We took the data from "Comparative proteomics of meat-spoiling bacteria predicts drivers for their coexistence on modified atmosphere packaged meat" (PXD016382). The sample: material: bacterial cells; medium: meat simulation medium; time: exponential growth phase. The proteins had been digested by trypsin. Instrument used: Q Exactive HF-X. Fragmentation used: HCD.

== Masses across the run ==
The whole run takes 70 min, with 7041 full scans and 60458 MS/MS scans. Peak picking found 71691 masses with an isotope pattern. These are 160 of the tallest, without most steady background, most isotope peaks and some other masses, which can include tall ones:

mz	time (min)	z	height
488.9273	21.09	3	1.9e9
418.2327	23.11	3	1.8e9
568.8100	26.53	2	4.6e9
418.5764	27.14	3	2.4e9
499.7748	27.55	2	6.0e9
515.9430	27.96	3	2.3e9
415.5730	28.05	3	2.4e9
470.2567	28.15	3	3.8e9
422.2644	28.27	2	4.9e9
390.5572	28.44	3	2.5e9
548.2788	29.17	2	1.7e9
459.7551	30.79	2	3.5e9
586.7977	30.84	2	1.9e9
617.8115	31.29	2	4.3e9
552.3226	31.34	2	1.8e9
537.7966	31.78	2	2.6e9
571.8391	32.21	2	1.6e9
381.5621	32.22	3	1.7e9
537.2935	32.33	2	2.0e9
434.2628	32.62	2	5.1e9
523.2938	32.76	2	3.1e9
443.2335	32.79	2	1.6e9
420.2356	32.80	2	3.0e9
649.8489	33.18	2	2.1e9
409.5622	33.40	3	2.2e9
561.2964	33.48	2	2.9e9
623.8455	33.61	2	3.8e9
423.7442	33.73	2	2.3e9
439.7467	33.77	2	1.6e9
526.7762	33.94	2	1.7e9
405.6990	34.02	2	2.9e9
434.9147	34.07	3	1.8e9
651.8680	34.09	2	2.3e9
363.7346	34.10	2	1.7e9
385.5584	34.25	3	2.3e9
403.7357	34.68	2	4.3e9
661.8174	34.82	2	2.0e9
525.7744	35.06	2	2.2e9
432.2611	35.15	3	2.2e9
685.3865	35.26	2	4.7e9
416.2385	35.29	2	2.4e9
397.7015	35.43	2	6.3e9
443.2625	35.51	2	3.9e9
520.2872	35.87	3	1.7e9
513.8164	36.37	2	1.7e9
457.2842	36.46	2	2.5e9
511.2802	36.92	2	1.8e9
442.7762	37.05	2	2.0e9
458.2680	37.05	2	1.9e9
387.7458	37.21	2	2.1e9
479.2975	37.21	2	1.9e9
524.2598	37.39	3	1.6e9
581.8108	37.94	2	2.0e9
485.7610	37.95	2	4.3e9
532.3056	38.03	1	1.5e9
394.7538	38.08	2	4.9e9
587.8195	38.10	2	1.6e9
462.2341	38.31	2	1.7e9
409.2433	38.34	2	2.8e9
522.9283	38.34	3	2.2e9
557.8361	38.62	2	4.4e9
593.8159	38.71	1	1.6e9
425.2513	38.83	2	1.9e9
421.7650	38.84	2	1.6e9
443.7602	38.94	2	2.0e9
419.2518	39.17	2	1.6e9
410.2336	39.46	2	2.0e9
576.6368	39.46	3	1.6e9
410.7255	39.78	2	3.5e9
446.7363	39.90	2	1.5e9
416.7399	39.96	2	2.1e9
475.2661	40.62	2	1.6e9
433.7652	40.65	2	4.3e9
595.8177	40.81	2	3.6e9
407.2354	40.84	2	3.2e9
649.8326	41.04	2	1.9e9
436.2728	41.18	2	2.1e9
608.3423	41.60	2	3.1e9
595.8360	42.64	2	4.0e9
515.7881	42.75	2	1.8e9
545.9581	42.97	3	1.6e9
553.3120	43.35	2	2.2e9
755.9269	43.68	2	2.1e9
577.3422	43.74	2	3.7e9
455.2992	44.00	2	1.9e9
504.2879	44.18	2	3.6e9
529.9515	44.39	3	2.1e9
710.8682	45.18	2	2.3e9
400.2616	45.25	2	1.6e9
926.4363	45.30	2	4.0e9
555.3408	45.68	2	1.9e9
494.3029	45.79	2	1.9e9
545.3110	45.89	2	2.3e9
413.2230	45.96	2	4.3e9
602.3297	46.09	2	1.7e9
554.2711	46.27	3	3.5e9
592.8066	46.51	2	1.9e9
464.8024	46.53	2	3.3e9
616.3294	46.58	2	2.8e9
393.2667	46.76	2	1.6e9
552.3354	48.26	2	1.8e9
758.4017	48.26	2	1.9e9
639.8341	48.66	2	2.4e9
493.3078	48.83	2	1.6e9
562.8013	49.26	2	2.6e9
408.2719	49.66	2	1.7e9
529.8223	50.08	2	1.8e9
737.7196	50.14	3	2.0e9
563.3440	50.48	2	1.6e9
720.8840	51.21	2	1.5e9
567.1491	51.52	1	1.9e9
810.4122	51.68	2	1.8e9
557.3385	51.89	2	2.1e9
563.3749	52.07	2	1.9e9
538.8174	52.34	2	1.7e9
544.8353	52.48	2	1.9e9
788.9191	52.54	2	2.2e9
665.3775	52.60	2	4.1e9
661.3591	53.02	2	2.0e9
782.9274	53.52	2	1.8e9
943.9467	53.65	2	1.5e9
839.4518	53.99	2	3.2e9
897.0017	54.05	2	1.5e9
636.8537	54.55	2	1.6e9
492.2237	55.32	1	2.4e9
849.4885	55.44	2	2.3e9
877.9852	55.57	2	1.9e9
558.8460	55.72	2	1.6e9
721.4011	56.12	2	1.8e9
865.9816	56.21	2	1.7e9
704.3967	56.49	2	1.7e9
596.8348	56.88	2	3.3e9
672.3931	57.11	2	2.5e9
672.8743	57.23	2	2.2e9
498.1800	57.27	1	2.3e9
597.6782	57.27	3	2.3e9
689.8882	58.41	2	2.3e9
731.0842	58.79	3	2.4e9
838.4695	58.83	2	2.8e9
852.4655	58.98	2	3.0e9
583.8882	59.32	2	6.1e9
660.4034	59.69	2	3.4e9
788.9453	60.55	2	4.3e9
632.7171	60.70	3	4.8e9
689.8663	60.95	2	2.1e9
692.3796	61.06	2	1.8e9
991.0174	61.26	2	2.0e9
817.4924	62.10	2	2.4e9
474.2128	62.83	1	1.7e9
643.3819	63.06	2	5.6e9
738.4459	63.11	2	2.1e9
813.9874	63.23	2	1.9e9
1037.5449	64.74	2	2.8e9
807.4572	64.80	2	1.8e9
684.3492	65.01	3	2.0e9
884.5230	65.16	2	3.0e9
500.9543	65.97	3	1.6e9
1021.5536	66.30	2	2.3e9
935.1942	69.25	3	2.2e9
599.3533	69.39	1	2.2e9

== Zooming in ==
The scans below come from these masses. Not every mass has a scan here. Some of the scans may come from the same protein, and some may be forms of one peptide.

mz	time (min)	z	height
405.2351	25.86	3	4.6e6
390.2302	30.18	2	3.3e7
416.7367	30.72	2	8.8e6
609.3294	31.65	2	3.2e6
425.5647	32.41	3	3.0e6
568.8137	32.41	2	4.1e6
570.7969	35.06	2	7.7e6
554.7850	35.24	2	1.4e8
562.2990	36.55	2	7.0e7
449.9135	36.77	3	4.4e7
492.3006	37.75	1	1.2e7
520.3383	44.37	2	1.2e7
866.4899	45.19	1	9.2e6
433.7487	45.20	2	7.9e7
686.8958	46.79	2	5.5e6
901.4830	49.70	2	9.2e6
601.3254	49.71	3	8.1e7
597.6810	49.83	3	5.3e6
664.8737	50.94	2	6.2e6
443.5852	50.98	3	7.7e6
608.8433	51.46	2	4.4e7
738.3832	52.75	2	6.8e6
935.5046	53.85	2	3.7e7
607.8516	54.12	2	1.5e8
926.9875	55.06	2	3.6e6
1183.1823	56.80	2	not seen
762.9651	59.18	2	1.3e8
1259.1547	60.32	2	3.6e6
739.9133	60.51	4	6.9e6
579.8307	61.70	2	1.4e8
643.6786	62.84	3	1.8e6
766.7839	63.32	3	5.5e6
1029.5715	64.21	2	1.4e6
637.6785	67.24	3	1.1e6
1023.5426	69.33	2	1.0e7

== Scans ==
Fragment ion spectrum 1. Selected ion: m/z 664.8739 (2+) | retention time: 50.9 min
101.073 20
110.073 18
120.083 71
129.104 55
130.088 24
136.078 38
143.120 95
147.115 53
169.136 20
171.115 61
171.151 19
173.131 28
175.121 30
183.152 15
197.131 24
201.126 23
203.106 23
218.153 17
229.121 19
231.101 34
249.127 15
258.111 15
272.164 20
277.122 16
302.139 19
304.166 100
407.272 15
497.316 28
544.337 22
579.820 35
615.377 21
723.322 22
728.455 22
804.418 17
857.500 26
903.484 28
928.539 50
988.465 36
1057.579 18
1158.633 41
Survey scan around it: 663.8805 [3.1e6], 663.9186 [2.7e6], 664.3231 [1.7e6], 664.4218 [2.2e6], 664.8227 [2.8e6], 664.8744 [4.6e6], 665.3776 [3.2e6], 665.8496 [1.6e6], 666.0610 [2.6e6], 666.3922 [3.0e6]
Fragment assignments:
- y1, 147.12
- y3, 407.27
- y4, 544.34
- y6, 728.46
- y7, 857.50
- y8, 928.54
- y9, 1057.58
- y10, 1158.63
- y10 2+, 579.82
- b2, 171.12
- b3, 272.16
- y1-H2O, 129.10
- y1-NH3, 130.09
- a2, 143.12
- int. VT-CO, 173.13
- int. VT, 201.13
- int. TE-CO, 203.11
- int. TE, 231.10
- int. TEA, 302.14
- imm(H), 110.07
- imm(F), 120.08
Candidates, best first:
1. AVTEAELAHFLK - 99%

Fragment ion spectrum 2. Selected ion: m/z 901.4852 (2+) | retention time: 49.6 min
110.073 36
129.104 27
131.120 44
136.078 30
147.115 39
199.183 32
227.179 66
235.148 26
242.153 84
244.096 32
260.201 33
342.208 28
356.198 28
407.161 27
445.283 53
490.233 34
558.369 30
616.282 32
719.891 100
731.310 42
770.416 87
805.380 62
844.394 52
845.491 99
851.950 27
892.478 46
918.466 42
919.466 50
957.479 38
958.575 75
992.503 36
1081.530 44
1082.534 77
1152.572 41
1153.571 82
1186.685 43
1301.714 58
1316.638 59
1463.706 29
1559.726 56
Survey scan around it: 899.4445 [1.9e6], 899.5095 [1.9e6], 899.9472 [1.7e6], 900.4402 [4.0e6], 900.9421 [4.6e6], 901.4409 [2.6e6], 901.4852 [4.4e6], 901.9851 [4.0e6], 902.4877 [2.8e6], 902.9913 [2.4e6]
Fragment assignments:
- y1, 147.12
- y2, 260.20
- y5, 445.28
- y6, 558.37
- y9, 845.49
- y10, 958.58
- y12, 1186.69
- y13, 1301.71
- y14 2+, 719.89
- y15 2+, 770.42
- y16 2+, 851.95
- b5, 616.28
- b6, 731.31
- b7, 844.39
- b8, 957.48
- y1-H2O, 129.10
- a2, 235.15
- precursor-H2O 2+, 892.48
- int. II-CO, 199.18
- int. II, 227.18
- int. GAL, 242.15
- int. DII, 342.21
- imm(H), 110.07
- imm(Y), 136.08
Candidates, best first:
1. VYTHDDIIGTEIGGALK - 99%

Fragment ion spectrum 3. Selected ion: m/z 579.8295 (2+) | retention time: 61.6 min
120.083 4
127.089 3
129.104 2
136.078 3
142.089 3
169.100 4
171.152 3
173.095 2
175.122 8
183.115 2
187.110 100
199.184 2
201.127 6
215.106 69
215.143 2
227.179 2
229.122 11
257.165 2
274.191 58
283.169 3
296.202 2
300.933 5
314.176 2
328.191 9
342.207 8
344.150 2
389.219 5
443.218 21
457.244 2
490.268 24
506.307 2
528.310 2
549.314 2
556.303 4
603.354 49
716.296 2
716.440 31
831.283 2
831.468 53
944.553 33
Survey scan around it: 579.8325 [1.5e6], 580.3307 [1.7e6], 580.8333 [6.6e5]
Fragment assignments:
- y1, 175.12
- y2, 274.19
- y3, 389.22
- y4, 490.27
- y5, 603.35
- y6, 716.44
- y7, 831.47
- y8, 944.55
- b2, 215.11
- b3, 328.19
- b4, 443.22
- b5, 556.30
- y2-NH3, 257.17
- a2, 187.11
- a5, 528.31
- int. IL-CO, 199.18
- int. LD-CO, 201.13
- int. LT, 215.14
- int. IL, 227.18
- int. LD, 229.12
- int. LDI, 342.21
Candidates, best first:
1. DVLDILTDVR - 99%

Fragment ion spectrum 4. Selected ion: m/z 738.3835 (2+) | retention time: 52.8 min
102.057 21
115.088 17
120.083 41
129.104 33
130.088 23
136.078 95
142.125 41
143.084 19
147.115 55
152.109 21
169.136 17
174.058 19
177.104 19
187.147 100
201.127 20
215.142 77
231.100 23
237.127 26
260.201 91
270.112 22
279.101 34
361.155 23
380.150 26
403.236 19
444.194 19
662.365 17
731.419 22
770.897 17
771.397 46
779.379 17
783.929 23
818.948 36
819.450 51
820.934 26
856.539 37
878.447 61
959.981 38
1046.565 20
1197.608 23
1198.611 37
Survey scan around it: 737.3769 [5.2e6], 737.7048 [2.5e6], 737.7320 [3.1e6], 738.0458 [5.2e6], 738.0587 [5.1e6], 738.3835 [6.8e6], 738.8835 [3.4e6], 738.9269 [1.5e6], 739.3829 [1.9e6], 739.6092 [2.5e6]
Fragment assignments:
- y1, 147.12
- y2, 260.20
- y6, 731.42
- y9, 1046.57
- y1-NH3, 130.09
- b3-H2O, 270.11
Candidates, best first:
1. GTEAADTVGDIWLK - 90%

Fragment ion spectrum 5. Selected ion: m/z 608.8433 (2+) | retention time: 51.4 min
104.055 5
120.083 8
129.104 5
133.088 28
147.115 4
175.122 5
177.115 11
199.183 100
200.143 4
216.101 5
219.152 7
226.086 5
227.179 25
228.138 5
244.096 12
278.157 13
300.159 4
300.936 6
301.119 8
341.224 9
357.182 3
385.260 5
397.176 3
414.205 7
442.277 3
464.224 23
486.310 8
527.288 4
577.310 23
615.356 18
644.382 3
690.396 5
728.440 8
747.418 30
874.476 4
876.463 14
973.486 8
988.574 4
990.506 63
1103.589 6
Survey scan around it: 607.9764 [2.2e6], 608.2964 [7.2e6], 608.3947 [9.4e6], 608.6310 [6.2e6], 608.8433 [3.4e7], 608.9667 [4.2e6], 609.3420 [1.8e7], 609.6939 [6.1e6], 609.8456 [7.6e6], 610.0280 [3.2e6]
Fragment assignments:
- y1, 147.12
- y2, 278.16
- y4, 464.22
- y5, 577.31
- y6, 690.40
- y7, 747.42
- y8, 876.46
- y9, 990.51
- y10, 1103.59
- b2, 227.18
- b3, 341.22
- b5, 527.29
- y1-H2O, 129.10
- y9-NH3, 973.49
- a2, 199.18
- int. IN-CO, 200.14
- int. NE-CO, 216.10
- int. NE-H2O, 226.09
- int. IN, 228.14
- int. NE, 244.10
- int. EGI, 300.16
- int. NEG, 301.12
- int. INE, 357.18
- int. INEG, 414.21
- imm(M), 104.06
Candidates, best first:
1. LINEGILGEMK - 99%

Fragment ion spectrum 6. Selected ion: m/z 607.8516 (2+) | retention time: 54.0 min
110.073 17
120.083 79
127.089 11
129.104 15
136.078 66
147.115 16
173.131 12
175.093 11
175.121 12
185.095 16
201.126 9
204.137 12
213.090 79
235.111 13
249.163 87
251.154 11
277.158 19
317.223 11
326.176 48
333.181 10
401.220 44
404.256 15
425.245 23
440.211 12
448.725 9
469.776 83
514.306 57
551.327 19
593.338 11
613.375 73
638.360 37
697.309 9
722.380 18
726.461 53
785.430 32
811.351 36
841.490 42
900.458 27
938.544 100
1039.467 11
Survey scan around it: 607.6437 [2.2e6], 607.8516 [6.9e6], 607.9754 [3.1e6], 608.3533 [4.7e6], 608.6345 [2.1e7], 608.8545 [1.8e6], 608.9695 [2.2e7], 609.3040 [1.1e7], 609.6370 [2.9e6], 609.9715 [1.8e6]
Fragment assignments:
- y1, 175.12
- y3, 401.22
- y4, 514.31
- y5, 613.38
- y6, 726.46
- y7, 841.49
- y8, 938.54
- y8 2+, 469.78
- b2, 277.16
- a2, 249.16
- int. PD-CO, 185.10
- int. PD, 213.09
- int. LPD, 326.18
- int. PDIV, 425.25
- imm(Y), 136.08
Candidates, best first:
1. YLPDIVLPER - 99%

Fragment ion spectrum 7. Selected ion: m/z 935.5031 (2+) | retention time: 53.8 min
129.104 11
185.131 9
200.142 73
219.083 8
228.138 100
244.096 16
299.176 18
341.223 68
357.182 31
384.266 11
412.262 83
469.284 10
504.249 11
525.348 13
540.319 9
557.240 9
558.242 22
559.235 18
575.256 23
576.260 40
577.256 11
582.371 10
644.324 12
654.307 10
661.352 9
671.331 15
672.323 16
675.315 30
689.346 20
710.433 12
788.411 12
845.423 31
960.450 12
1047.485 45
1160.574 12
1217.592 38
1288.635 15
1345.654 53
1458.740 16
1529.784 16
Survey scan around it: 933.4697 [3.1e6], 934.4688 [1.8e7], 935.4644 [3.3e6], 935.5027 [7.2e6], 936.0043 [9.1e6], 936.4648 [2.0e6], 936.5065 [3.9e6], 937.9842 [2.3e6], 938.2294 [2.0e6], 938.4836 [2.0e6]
Fragment assignments:
- y5, 504.25
- y7, 675.32
- y9, 845.42
- y10, 960.45
- y11, 1047.49
- y12, 1160.57
- y13, 1217.59
- y14, 1288.64
- y15, 1345.65
- y16, 1458.74
- y17, 1529.78
- b2, 228.14
- b3, 341.22
- b4, 412.26
- b5, 525.35
- b6, 582.37
- b8, 710.43
- y1-H2O, 129.10
- a2, 200.14
- a4, 384.27
- int. IA, 185.13
- int. LGAG, 299.18
Candidates, best first:
1. NIIALGAGISDGLGNGDNAK - 99%

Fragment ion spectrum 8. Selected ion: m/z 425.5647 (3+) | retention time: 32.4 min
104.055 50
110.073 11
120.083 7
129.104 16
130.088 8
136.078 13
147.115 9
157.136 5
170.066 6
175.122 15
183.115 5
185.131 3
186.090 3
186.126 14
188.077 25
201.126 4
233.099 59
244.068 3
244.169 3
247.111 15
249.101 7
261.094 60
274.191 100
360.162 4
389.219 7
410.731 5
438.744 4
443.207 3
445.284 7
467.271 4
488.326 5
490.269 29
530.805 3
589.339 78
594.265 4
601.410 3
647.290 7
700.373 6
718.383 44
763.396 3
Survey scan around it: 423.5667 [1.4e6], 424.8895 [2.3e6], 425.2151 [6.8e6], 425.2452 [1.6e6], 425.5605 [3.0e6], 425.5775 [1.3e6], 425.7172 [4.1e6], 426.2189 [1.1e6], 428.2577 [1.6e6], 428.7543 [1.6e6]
Fragment assignments:
- y1, 147.12
- y2, 244.17
- y5, 647.29
- b2, 186.13
- y1-NH3, 130.09
- imm(M), 104.06
Candidates, best first:
1. GKVMVIC(+57.02)ENPK - 90%

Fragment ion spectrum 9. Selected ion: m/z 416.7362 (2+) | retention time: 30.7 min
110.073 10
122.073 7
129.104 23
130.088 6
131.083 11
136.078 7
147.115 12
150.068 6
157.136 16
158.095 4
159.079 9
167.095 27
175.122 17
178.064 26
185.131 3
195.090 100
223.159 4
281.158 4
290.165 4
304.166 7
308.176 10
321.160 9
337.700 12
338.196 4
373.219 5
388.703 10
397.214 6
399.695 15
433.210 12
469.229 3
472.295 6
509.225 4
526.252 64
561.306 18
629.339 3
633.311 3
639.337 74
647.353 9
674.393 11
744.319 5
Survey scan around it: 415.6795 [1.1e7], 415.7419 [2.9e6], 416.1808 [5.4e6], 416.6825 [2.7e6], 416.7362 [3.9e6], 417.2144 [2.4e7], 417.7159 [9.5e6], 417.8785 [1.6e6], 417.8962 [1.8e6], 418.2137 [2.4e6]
Fragment assignments:
- y1, 175.12
- y2, 304.17
- y4, 561.31
- y4 2+, 281.16
- y5, 674.39
- y5 2+, 337.70
- y6 2+, 373.22
- b2, 159.08
- y1-NH3, 158.10
- a2, 131.08
Candidates, best first:
1. SAIEKER - 80%

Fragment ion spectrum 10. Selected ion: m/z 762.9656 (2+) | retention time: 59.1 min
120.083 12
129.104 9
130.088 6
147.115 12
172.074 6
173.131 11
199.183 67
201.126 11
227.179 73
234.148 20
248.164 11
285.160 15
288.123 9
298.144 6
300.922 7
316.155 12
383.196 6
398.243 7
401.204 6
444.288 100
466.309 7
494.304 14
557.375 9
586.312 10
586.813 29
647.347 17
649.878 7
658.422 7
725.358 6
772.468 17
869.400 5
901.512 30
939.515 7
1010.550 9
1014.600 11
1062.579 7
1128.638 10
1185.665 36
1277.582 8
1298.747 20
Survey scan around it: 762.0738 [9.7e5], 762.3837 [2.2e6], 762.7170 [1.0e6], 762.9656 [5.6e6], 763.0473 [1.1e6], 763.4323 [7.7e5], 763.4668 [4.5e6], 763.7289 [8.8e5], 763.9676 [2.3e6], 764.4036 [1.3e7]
Fragment assignments:
- y1, 147.12
- y2, 234.15
- y4, 444.29
- y5, 557.38
- y6, 658.42
- y7, 772.47
- y8, 901.51
- y9, 1014.60
- y10, 1128.64
- y11, 1185.67
- y12, 1298.75
- y12 2+, 649.88
- b2, 227.18
- y1-H2O, 129.10
- y1-NH3, 130.09
- b5-NH3, 494.30
- a2, 199.18
- int. GN, 172.07
- int. LS-CO, 173.13
- int. LS, 201.13
- int. LGN, 285.16
- int. LLGN, 398.24
Candidates, best first:
1. LLLGNLENTLPLSK - 99%

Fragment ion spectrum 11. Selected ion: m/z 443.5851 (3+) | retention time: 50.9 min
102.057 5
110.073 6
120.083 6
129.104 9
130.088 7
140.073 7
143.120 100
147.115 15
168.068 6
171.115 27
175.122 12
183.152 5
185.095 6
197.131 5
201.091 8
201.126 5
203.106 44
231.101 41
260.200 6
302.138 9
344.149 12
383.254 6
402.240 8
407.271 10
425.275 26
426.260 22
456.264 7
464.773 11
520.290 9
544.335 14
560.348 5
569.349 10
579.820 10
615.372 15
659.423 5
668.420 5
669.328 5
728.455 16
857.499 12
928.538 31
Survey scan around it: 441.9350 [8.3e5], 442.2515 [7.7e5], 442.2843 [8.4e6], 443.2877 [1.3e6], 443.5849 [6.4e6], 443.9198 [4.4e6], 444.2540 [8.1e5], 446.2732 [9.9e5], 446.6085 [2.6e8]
The same neutral mass as scan 1, at another charge and at about the same time. Recurring here: scan 1's b2, y1, y3, y4, y6, y7, y8 and y10 2+.
Fragment assignments:
- y1, 147.12
- y2, 260.20
- y3, 407.27
- y4, 544.34
- y5, 615.37
- y6, 728.46
- y7, 857.50
- y8, 928.54
- y8 2+, 464.77
- y10 2+, 579.82
- b2, 171.12
- y1-H2O, 129.10
- y1-NH3, 130.09
- y8-NH3 2+, 456.26
- y9-H2O 2+, 520.29
- a2, 143.12
- int. EA, 201.09
- int. VT, 201.13
- int. TE-CO, 203.11
- int. TE, 231.10
- int. TEA, 302.14
- imm(E), 102.06
- imm(H), 110.07
- imm(F), 120.08
Candidates, best first:
1. AVTEAELAHFLK - 99%

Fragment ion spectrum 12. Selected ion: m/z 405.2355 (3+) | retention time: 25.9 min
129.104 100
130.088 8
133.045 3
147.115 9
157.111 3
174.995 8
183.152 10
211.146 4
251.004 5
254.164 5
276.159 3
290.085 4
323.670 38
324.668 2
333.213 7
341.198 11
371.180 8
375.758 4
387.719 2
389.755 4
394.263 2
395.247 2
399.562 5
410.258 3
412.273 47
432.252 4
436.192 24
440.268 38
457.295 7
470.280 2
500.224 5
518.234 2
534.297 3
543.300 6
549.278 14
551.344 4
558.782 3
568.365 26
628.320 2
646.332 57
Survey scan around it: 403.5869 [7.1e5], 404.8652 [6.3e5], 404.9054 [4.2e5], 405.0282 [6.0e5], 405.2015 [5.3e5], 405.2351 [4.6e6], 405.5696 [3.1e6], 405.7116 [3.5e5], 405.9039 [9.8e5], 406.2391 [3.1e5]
Fragment assignments:
- y1, 147.12
- y2, 276.16
- y3, 436.19
- y4, 549.28
- y5, 646.33
- y5 2+, 323.67
- y6 2+, 387.72
- b2, 254.16
- b3, 341.20
- b4, 440.27
- b5, 568.37
- b6 2+, 333.21
- b7 2+, 389.76
- b9 2+, 534.30
- y1-H2O, 129.10
- y1-NH3, 130.09
- y5-H2O, 628.32
- a4, 412.27
- precursor-NH3 3+, 399.56
- int. PI-CO, 183.15
- int. PI, 211.15
- int. C(+57.02)E, 290.09
- int. PIC(+57.02), 371.18
- int. PIC(+57.02)E, 500.22
- imm(C(cam)), 133.05
Candidates, best first:
1. RPSVKPIC(+57.02)EK - 99%

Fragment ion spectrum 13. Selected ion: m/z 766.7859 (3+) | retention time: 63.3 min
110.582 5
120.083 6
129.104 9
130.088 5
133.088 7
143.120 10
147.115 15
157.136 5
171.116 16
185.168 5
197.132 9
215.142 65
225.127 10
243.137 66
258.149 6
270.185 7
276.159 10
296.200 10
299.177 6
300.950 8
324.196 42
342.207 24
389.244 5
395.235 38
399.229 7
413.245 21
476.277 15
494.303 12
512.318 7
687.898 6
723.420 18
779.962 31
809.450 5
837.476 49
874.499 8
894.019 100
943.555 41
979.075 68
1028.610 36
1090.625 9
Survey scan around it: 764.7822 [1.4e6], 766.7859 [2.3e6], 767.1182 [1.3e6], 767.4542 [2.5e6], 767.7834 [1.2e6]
Fragment assignments:
- y1, 147.12
- y2, 276.16
- y3, 389.24
- y4, 476.28
- y7, 809.45
- y10, 1090.63
- y12 2+, 687.90
- y13 2+, 723.42
- y14 2+, 779.96
- y15 2+, 837.48
- y16 2+, 894.02
- y17 2+, 943.56
- y18 2+, 979.08
- y19 2+, 1028.61
- b2, 243.14
- b3, 342.21
- b4, 413.25
- b5, 512.32
- y1-H2O, 129.10
- y1-NH3, 130.09
- y2-H2O, 258.15
- b2-H2O, 225.13
- b3-H2O, 324.20
- b4-H2O, 395.24
- b5-H2O, 494.30
- a2, 215.14
- int. VA-CO, 143.12
- int. VA, 171.12
- int. VAV, 270.19
- int. AVLD, 399.23
- imm(F), 120.08
Candidates, best first:
1. ELVAVLDLAQRPALSFVSLEK - 99%

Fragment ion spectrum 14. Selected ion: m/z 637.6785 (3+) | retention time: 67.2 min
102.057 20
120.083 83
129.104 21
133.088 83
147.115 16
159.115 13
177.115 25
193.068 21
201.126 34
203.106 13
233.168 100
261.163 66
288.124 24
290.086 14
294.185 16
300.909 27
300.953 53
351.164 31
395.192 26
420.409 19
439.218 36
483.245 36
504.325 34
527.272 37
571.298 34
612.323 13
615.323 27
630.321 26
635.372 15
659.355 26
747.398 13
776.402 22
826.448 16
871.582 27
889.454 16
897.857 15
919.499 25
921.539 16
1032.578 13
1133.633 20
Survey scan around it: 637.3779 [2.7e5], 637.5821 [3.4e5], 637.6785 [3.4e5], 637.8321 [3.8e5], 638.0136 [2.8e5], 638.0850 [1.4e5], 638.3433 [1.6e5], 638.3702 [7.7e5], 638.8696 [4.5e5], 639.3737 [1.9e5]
Fragment assignments:
- y1, 147.12
- y2, 294.19
- y4, 504.33
- y5, 635.37
- y7, 919.50
- y8, 1032.58
- y9, 1133.63
- y13 2+, 776.40
- b2, 261.16
- y1-H2O, 129.10
- y11-H2O 2+, 659.36
- a2, 233.17
- int. SEA, 288.12
- imm(E), 102.06
- imm(F), 120.08
Candidates, best first:
1. LFVSEAMTIFHMPLFK - 99%

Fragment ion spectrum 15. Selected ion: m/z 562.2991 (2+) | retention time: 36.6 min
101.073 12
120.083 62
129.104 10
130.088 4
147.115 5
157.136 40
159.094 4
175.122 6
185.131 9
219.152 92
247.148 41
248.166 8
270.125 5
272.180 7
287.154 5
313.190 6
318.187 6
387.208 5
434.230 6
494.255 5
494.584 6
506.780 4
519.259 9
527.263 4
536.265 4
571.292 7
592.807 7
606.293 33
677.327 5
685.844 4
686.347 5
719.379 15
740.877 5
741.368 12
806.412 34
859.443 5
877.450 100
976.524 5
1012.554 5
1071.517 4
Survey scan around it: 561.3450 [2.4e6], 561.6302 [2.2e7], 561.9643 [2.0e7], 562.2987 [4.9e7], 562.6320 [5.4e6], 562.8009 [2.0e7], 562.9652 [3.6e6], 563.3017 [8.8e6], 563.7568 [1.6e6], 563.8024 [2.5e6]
Fragment assignments:
- y1, 175.12
- y4, 519.26
- y5, 606.29
- y6, 719.38
- y7, 806.41
- y8, 877.45
- y9, 976.52
- b2, 247.15
- b3, 318.19
- y8-H2O, 859.44
- b4-H2O, 387.21
- a2, 219.15
- imm(Q), 101.07
- imm(F), 120.08
Candidates, best first:
1. FVASLSSQER - 99%

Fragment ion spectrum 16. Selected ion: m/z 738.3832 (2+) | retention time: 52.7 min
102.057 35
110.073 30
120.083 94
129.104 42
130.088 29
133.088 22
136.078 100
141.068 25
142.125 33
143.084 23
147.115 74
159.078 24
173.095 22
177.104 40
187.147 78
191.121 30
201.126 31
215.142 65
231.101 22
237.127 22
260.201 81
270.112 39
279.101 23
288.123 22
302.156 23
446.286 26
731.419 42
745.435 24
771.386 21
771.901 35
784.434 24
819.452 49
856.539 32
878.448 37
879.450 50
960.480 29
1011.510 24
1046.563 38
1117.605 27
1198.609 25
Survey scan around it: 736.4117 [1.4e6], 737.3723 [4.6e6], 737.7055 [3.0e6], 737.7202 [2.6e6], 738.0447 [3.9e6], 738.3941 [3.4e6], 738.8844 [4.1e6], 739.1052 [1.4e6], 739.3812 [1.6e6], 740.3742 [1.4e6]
Same precursor as scan 4 and at about the same time. The peaks in common include scan 4's y1, y2, y6 and y9.
Fragment assignments:
- y1, 147.12
- y2, 260.20
- y3, 446.29
- y6, 731.42
- y9, 1046.56
- y10, 1117.61
- b2, 159.08
- b3, 288.12
- y1-H2O, 129.10
- y1-NH3, 130.09
- b2-H2O, 141.07
- b3-H2O, 270.11
- imm(E), 102.06
Candidates, best first:
1. GTEAADTVGDIWLK - 99%

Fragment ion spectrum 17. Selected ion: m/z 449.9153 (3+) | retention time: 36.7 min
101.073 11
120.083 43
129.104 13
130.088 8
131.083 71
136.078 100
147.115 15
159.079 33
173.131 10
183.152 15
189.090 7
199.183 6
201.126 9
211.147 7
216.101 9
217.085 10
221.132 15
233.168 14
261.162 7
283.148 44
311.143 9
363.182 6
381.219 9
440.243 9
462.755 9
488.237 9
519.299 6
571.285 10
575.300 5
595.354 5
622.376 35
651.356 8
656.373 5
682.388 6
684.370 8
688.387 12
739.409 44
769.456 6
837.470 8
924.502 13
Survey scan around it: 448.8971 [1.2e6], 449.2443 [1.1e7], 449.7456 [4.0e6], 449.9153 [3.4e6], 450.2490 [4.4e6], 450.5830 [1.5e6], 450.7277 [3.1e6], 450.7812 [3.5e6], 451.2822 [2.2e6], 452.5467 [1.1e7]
Fragment assignments:
- y1, 147.12
- y5, 622.38
- y7, 837.47
- y8, 924.50
- y8 2+, 462.76
- y9 2+, 519.30
- b2, 311.14
- y1-H2O, 129.10
- y1-NH3, 130.09
- a2, 283.15
- int. LS-CO, 173.13
- int. LS, 201.13
- int. FL-CO, 233.17
- int. FL, 261.16
- int. QPH, 363.18
- imm(Q), 101.07
- imm(F), 120.08
- imm(Y), 136.08
Candidates, best first:
1. YFLSSQPHQIK - 99%
Looks chimeric with: SAGSTLSFK (2+, m/z 449.24): b2 159.08, b3 216.10, y3 381.22, y5 595.35, y6 682.39, y7 739.41

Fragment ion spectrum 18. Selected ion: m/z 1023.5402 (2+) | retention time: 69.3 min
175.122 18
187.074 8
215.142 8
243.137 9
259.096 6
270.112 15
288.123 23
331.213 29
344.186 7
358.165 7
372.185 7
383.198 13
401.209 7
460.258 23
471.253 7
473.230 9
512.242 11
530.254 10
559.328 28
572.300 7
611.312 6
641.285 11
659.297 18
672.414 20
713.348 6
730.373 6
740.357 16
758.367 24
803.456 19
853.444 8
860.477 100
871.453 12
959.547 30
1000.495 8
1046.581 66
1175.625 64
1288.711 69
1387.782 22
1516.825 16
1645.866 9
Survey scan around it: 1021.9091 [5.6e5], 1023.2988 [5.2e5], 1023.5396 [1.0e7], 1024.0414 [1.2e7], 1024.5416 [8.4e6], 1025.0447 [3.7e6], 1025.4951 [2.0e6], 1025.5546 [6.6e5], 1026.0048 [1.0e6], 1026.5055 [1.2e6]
Fragment assignments:
- y1, 175.12
- y3, 331.21
- y4, 460.26
- y5, 559.33
- y6, 672.41
- y7, 803.46
- y8, 860.48
- y9, 959.55
- y10, 1046.58
- y11, 1175.63
- y12, 1288.71
- y13, 1387.78
- y14, 1516.83
- y15, 1645.87
- b2, 187.07
- b3, 288.12
- b4, 401.21
- b5, 530.25
- b6, 659.30
- b7, 758.37
- b8, 871.45
- b9, 1000.50
- b3-H2O, 270.11
- b4-H2O, 383.20
- b5-H2O, 512.24
- b6-H2O, 641.29
- b7-H2O, 740.36
- b8-H2O, 853.44
- a7, 730.37
- int. TL, 215.14
- int. LE, 243.14
- int. EE, 259.10
- int. ETL, 344.19
- int. EEV, 358.17
- int. LEE, 372.19
- int. LEEV, 471.25
- int. ETLE, 473.23
Candidates, best first:
1. GETLEEVLESVGMIVEGVR - 99%

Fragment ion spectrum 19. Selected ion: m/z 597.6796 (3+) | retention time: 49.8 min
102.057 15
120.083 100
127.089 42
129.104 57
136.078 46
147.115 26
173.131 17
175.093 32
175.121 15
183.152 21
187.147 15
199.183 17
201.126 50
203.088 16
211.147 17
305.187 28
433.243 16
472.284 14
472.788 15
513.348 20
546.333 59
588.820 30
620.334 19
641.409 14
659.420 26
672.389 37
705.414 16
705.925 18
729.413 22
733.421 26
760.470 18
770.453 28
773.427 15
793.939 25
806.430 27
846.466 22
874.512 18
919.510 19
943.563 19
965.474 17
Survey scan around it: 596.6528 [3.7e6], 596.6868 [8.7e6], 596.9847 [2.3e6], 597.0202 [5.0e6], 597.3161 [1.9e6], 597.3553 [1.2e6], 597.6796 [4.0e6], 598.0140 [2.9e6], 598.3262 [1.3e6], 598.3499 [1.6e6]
Fragment assignments:
- y1, 147.12
- y3, 305.19
- y4, 433.24
- y5, 546.33
- y6, 659.42
- y7, 760.47
- y8, 874.51
- b5, 513.35
- b6, 641.41
- b7, 770.45
- y1-H2O, 129.10
- y14-H2O 2+, 773.43
- b2-NH3, 211.15
- imm(E), 102.06
- imm(F), 120.08
Candidates, best first:
1. KVATIQEFNTIIQTGK - 99%

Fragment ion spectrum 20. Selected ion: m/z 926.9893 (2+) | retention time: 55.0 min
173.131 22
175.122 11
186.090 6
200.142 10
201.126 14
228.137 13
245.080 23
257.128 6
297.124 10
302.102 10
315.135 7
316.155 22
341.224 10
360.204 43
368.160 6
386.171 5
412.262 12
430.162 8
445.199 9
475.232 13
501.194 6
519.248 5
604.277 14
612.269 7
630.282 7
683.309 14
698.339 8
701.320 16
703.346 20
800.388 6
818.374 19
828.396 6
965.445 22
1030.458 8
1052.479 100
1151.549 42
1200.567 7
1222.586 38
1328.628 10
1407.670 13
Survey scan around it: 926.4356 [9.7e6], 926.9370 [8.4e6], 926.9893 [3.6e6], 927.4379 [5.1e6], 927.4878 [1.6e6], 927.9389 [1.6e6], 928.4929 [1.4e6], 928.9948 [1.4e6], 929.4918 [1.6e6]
Fragment assignments: no assignments
Candidates, best first: no peptide assigned

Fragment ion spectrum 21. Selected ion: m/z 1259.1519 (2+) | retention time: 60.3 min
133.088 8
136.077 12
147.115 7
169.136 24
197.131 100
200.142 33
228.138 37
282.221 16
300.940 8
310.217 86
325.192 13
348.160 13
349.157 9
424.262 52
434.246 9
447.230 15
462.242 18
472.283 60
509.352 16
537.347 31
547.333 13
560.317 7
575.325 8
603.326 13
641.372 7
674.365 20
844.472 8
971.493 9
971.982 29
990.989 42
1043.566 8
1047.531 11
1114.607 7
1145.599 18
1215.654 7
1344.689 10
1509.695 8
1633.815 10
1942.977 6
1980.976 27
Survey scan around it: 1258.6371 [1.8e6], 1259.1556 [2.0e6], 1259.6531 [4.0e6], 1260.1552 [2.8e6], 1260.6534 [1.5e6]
Fragment assignments:
- y1, 147.12
- y4, 472.28
- y5, 603.33
- y6, 674.37
- y8, 844.47
- y10, 1043.57
- y11, 1114.61
- y12, 1215.65
- y16, 1633.82
- y19, 1980.98
- y19 2+, 990.99
- y20 2+, 1047.53
- y22 2+, 1145.60
- b2, 228.14
- b3, 325.19
- b4, 424.26
- b5, 537.35
- a2, 200.14
- a5, 509.35
- int. PV-CO, 169.14
- int. PV, 197.13
- int. IPV, 310.22
- int. PSY, 348.16
- imm(Y), 136.08
Candidates, best first:
1. NIPVIPSYGMTETAAQAVAMPLDK - 90%

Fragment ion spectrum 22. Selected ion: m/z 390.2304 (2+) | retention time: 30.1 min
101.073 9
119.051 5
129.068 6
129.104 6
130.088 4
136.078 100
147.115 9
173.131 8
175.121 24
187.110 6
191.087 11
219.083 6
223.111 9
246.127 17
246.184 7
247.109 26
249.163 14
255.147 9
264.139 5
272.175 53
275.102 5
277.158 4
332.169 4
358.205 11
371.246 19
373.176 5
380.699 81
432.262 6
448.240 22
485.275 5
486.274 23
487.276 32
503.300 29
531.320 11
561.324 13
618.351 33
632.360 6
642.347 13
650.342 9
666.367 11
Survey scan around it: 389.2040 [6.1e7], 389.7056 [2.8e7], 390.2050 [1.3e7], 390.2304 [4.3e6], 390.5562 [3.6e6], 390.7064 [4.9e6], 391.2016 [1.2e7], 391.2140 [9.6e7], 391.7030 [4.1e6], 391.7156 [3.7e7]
Fragment assignments:
- y1, 175.12
- y4, 432.26
- y5, 503.30
- y6, 666.37
- b2, 277.16
- y5-NH3, 486.27
- a2, 249.16
- imm(Y), 136.08
Candidates, best first:
1. IYAVASR - 95%

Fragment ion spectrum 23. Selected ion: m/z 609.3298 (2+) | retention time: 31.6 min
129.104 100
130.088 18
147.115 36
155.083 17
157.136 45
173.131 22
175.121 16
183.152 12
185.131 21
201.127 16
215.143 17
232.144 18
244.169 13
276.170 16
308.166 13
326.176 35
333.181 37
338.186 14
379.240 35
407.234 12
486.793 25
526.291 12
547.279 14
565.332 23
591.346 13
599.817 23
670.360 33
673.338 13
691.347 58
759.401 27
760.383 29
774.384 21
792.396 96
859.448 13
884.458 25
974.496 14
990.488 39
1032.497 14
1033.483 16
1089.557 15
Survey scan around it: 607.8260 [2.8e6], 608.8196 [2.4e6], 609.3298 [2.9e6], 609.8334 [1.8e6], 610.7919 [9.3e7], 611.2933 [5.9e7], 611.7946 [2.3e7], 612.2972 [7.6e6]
Fragment assignments:
- y1, 147.12
- y2, 244.17
- y6, 760.38
- y7, 859.45
- y8, 990.49
- y9, 1089.56
- b8, 974.50
- y1-H2O, 129.10
- y1-NH3, 130.09
Candidates, best first:
1. KVMVIC(+57.02)ENPK - 90%

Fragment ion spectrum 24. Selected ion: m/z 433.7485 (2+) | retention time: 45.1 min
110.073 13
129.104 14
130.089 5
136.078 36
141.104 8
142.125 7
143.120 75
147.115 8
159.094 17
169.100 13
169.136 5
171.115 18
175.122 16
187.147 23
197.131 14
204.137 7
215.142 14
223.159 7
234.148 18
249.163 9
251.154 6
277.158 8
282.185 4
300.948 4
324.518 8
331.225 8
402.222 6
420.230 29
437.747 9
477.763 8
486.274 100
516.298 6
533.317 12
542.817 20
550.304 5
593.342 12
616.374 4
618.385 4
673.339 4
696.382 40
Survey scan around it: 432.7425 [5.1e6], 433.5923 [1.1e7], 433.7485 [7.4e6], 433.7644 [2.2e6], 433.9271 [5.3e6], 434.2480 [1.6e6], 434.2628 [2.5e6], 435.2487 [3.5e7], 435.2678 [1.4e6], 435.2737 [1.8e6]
Fragment assignments:
- y1, 147.12
- y2, 234.15
- y3, 420.23
- y4, 533.32
- y5, 696.38
- b2, 171.12
- y1-H2O, 129.10
- y1-NH3, 130.09
- y3-H2O, 402.22
- a2, 143.12
- int. YL-CO, 249.16
- int. YL, 277.16
- imm(Y), 136.08
- imm(W), 159.09
Candidates, best first:
1. AVYLWSK - 99%

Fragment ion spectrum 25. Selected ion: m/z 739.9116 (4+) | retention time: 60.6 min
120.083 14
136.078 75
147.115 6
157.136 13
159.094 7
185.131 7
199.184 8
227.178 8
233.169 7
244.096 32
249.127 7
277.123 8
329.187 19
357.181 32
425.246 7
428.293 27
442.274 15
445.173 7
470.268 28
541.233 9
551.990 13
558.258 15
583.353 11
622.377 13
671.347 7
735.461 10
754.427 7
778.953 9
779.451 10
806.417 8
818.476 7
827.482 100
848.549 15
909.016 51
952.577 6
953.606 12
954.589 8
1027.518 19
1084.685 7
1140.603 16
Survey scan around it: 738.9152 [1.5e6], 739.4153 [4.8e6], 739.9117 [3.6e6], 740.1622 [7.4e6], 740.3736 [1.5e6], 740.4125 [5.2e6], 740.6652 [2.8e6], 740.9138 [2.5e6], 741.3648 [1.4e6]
Fragment assignments:
- y1, 147.12
- y4, 428.29
- y6, 622.38
- y7, 735.46
- y8, 848.55
- y10, 1084.69
- y14 2+, 778.95
- y15 2+, 827.48
- y15 3+, 551.99
- y16 2+, 909.02
- b3, 244.10
- b4, 357.18
- b5, 470.27
- b6, 583.35
- b11, 1027.52
- b12, 1140.60
- y15-H2O 2+, 818.48
- a4, 329.19
- a5, 442.27
- int. AI-CO, 157.14
- int. AI, 185.13
- int. LI-CO, 199.18
- int. LI, 227.18
- imm(Y), 136.08
- y14 2+ isotope, 779.45
Candidates, best first:
1. AGDLIISGGENIYPTEIEHVLLGHPAIK - 90%

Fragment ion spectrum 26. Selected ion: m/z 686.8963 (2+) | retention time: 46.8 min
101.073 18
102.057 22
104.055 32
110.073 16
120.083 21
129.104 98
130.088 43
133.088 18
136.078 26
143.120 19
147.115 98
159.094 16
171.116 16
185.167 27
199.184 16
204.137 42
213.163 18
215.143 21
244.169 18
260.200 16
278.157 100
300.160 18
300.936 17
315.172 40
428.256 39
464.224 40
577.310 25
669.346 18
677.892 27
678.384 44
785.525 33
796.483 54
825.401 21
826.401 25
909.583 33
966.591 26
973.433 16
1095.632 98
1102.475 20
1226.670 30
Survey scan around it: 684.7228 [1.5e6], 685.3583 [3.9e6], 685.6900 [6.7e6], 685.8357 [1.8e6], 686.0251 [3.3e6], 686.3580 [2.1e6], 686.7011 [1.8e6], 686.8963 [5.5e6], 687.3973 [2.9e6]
Compared with scan 5, the neutral mass is about 156.11 Da heavier. The peaks in common include that scan's y1, y2, y4 and y5.
Fragment assignments:
- y1, 147.12
- y2, 278.16
- y4, 464.22
- y5, 577.31
- b7, 796.48
- b9, 966.59
- b10, 1095.63
- b11, 1226.67
- y1-H2O, 129.10
- y1-NH3, 130.09
- precursor-H2O 2+, 677.89
- precursor-NH3 2+, 678.38
- int. GI-CO, 143.12
- int. GI, 171.12
- int. EGI, 300.16
- imm(E), 102.06
- imm(M), 104.06
Candidates, best first:
1. RLINEGILGEMK - 90%

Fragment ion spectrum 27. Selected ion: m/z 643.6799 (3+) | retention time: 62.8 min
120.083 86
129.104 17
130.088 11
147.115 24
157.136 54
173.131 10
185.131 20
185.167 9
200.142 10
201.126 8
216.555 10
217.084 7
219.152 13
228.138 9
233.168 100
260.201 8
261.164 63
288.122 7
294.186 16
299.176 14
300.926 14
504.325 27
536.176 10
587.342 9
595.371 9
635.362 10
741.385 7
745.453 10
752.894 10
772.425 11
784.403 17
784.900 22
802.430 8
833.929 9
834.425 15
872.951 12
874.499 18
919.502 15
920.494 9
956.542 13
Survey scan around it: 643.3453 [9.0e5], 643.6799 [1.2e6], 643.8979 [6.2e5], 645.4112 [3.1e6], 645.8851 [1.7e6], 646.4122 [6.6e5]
Fragment assignments:
- y1, 147.12
- y2, 294.19
- y4, 504.33
- y5, 635.36
- y6, 772.43
- y7, 919.50
- y13 2+, 784.40
- y14 2+, 833.93
- b2, 261.16
- y1-H2O, 129.10
- y1-NH3, 130.09
- a2, 233.17
- int. SE, 217.08
- int. SEA, 288.12
- imm(F), 120.08
- y13 2+ isotope, 784.90
- y14 2+ isotope, 834.43
Candidates, best first:
1. LFVSEAM(+15.99)TIFHMPLFK at M+2 - 90%

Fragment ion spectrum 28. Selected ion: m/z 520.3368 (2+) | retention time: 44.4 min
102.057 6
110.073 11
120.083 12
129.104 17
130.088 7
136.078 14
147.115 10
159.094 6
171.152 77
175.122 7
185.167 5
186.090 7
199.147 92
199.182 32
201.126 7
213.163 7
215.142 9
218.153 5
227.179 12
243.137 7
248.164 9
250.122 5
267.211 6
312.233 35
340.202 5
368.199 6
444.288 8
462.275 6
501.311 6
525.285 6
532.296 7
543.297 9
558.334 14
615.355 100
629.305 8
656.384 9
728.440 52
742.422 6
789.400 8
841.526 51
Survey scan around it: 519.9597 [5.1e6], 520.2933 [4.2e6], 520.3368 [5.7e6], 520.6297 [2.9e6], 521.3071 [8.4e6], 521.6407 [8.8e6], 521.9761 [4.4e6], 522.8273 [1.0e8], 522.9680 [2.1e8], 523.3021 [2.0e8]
Fragment assignments:
- y1, 147.12
- y2, 248.16
- y4, 444.29
- y5, 501.31
- y6, 558.33
- y7, 615.36
- y8, 728.44
- y9, 841.53
- b2, 199.15
- b3, 312.23
- y1-H2O, 129.10
- y1-NH3, 130.09
- a2, 171.15
- int. VL-CO, 185.17
- int. LL-CO, 199.18
- int. VT, 201.13
- int. VL, 213.16
- int. LL, 227.18
Candidates, best first:
1. VVLLGGGPVTK - 99%
Looks chimeric with: KQAQSLLEQWQAK (3+, m/z 519.96): y2 218.15, y4 532.30, b5 543.30, b6 656.38, y6 789.40

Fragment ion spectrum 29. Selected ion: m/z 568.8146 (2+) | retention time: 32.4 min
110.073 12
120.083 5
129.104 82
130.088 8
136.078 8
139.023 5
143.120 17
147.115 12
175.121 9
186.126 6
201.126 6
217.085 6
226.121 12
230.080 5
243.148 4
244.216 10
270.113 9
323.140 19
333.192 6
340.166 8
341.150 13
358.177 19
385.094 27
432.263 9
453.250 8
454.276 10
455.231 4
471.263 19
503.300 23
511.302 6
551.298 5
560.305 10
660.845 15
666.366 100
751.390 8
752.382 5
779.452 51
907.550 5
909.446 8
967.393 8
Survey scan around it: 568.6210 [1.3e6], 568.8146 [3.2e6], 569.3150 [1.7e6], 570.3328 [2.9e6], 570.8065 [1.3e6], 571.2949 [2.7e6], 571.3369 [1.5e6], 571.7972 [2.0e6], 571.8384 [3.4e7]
Compared with scan 22, the neutral mass is about 357.17 Da heavier. The peaks in common include scan 22's y1, y4, y5 and y6.
Fragment assignments:
- y1, 175.12
- y3, 333.19
- y4, 432.26
- y5, 503.30
- y6, 666.37
- y7, 779.45
- y8, 907.55
- y8 2+, 454.28
- y9 2+, 511.30
- b2, 230.08
- b3, 358.18
- b4, 471.26
- y5-H2O 2+, 243.15
- b3-H2O, 340.17
- b3-NH3, 341.15
- b4-H2O, 453.25
- precursor-NH3 2+, 560.31
- imm(Y), 136.08
Candidates, best first:
1. DNKIYAVASR - 99%

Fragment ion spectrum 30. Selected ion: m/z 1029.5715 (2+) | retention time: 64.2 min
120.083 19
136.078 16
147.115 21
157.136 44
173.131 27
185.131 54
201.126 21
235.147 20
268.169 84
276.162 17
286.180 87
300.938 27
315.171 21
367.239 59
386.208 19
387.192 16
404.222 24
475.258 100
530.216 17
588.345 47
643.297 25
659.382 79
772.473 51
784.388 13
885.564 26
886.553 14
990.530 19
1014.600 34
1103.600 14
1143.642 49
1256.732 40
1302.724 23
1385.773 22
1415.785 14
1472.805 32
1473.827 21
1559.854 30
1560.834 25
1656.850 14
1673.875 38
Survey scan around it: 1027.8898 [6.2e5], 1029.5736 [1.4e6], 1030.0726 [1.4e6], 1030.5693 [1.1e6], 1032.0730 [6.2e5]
Fragment assignments:
- y1, 147.12
- y2, 276.16
- y3, 404.22
- y4, 475.26
- y5, 588.35
- y6, 659.38
- y7, 772.47
- y9, 1014.60
- y10, 1143.64
- y11, 1256.73
- y12, 1385.77
- y13, 1472.81
- y15, 1673.88
- b2, 185.13
- b3, 286.18
- y3-H2O, 386.21
- y3-NH3, 387.19
- y15-NH3, 1656.85
- b3-H2O, 268.17
- b4-H2O, 367.24
- b8-H2O, 784.39
- a2, 157.14
- int. TV-CO, 173.13
- int. TV, 201.13
- int. TVN, 315.17
Candidates, best first:
1. AITVNSSELEEIIALAQEK - 99%

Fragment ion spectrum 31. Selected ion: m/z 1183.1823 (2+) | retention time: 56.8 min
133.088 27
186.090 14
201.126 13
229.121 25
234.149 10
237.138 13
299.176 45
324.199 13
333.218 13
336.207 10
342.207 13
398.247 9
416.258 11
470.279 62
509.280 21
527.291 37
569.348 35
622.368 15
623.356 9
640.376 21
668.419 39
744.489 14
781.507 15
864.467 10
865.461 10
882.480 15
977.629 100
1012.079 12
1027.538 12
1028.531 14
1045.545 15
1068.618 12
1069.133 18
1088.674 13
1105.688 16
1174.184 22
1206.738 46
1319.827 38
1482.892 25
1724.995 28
Fragment assignments:
- y2, 234.15
- y3, 333.22
- y4, 470.28
- y5, 569.35
- y6, 668.42
- y7, 781.51
- y9, 977.63
- y10, 1105.69
- y11, 1206.74
- y12, 1319.83
- y13, 1482.89
- y15, 1725.00
- y18 2+, 1012.08
- y19 2+, 1068.62
- b2, 229.12
- b3, 342.21
- b5, 527.29
- b6, 640.38
- b8, 882.48
- b9, 1045.55
- b3-H2O, 324.20
- b5-H2O, 509.28
- b6-H2O, 622.37
- b8-H2O, 864.47
- b8-NH3, 865.46
- b9-H2O, 1027.54
- a2, 201.13
- int. GQ, 186.09
- int. VH, 237.14
- int. IGQ, 299.18
- int. VVH, 336.21
- int. VIGQ, 398.25
Candidates, best first:
1. EVIGQINQYLTQPVIVVHVSK at M+1 - 99%

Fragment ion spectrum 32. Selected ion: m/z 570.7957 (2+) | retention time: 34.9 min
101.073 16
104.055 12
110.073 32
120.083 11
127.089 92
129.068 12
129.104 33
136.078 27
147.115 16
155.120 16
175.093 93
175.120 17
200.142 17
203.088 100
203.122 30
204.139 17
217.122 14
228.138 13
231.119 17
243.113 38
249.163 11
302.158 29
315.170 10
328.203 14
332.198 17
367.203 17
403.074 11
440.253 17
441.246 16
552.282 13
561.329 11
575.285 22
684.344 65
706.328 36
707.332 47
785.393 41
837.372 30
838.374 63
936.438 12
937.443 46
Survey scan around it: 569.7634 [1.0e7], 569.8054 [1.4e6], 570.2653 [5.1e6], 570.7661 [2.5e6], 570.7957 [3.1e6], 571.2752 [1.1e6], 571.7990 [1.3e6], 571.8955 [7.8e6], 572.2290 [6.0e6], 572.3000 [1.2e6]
Fragment assignments:
- y1, 147.12
- y2, 204.14
- y3, 367.20
- y6, 684.34
- y7, 785.39
- b2, 129.07
- b3, 243.11
- y1-H2O, 129.10
- a2, 101.07
- imm(Y), 136.08
Candidates, best first:
1. GANITPGYYGK - 99%
Looks chimeric with: AMVMMNEQGK (2+, m/z 569.76): b2 203.09, b3 302.16, y3 332.20, y5 575.29, y6 706.33, y7 837.37, y8 936.44

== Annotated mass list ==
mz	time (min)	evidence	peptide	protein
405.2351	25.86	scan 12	RPSVKPIC(+57.02)EK	rpmJ
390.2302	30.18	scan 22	IYAVASR	Putative oxidoreductase, NAD-binding domain protein (A0A2X0S8Z2)
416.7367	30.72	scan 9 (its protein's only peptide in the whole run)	SAIEKER (uncertain)	TlyA family RNA methyltransferase (A0AB35G0K6), if the peptide is right (rests on one peptide)
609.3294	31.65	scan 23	KVMVIC(+57.02)ENPK	rpmJ
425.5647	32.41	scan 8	GKVMVIC(+57.02)ENPK	rpmJ
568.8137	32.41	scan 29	DNKIYAVASR	Putative oxidoreductase, NAD-binding domain protein (A0A2X0S8Z2)
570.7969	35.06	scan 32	GANITPGYYGK	menE
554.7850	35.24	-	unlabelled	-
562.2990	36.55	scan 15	FVASLSSQER	Putative thiol-disulfide oxidoreductase with thioredoxin domain (YtpP) (A0A2X0RWW7)
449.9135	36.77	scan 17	YFLSSQPHQIK	Putative oxidoreductase, NAD-binding domain protein (A0A2X0S8Z2)
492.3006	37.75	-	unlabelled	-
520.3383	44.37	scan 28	VVLLGGGPVTK	menE
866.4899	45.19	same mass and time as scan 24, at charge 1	AVYLWSK	gpsA
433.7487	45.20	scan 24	AVYLWSK	gpsA
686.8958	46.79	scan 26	RLINEGILGEMK	Putative oxidoreductase, NAD-binding domain protein (A0A2X0S8Z2)
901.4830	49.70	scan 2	VYTHDDIIGTEIGGALK	gpsA
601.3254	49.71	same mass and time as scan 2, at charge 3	VYTHDDIIGTEIGGALK	gpsA
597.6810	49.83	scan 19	KVATIQEFNTIIQTGK	Putative thiol-disulfide oxidoreductase with thioredoxin domain (YtpP) (A0A2X0RWW7)
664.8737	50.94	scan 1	AVTEAELAHFLK	menE
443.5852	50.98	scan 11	AVTEAELAHFLK	menE
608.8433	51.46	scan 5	LINEGILGEMK	Putative oxidoreductase, NAD-binding domain protein (A0A2X0S8Z2)
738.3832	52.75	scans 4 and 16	GTEAADTVGDIWLK	menE
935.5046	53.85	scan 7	NIIALGAGISDGLGNGDNAK	gpsA
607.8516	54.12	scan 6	YLPDIVLPER	gpsA
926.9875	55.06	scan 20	unlabelled	-
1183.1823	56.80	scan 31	EVIGQINQYLTQPVIVVHVSK at M+1	gpsA
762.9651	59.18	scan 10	LLLGNLENTLPLSK	Putative oxidoreductase, NAD-binding domain protein (A0A2X0S8Z2)
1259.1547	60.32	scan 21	NIPVIPSYGMTETAAQAVAMPLDK	menE
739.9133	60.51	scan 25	AGDLIISGGENIYPTEIEHVLLGHPAIK	menE
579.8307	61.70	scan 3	DVLDILTDVR	Putative oxidoreductase, NAD-binding domain protein (A0A2X0S8Z2)
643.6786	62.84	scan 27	LFVSEAM(+15.99)TIFHMPLFK at M+2	Putative oxidoreductase, NAD-binding domain protein (A0A2X0S8Z2)
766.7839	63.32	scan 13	ELVAVLDLAQRPALSFVSLEK	menE
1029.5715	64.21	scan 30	AITVNSSELEEIIALAQEK	Putative oxidoreductase, NAD-binding domain protein (A0A2X0S8Z2)
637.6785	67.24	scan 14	LFVSEAMTIFHMPLFK	Putative oxidoreductase, NAD-binding domain protein (A0A2X0S8Z2)
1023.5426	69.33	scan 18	GETLEEVLESVGMIVEGVR	gpsA

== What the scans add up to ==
- Scans 1, 4, 11, 13, 16, 21, 25, 28 and 32: 7 peptides of 2-succinylbenzoate--CoA ligase (menE, A0A291KHQ6). These scans cover residues 109-129, 262-272, 282-305, 327-351, 381-408 and 433-444 of its 478 residues.
- Scans 2, 6, 7, 18, 24 and 31: 6 peptides of Glycerol-3-phosphate dehydrogenase [NAD(P)+] (gpsA, A0A291C1L3). These scans cover residues 51-60, 88-108, 178-214, 269-287 and 291-297 of its 335 residues.
- Scans 3, 5, 10, 14, 17, 22, 26, 27, 29 and 30: 9 peptides of Putative oxidoreductase, NAD-binding domain protein (BTBSAS_40125, A0A2X0S8Z2). These scans cover residues 34-43, 104-122, 124-139, 143-154, 195-205 and 296-319 of its 331 residues.
- Scans 8, 12 and 23: 3 peptides of Large ribosomal subunit protein bL36 (rpmJ, A0A1D2KUT8). These scans cover residues 4-13 and 21-31 of its 37 residues.
- Scans 15 and 19: 2 peptides of Putative thiol-disulfide oxidoreductase with thioredoxin domain (YtpP) (BTBSAS_110008, A0A2X0RWW7). These scans cover residues 4-19 and 100-109 of its 111 residues.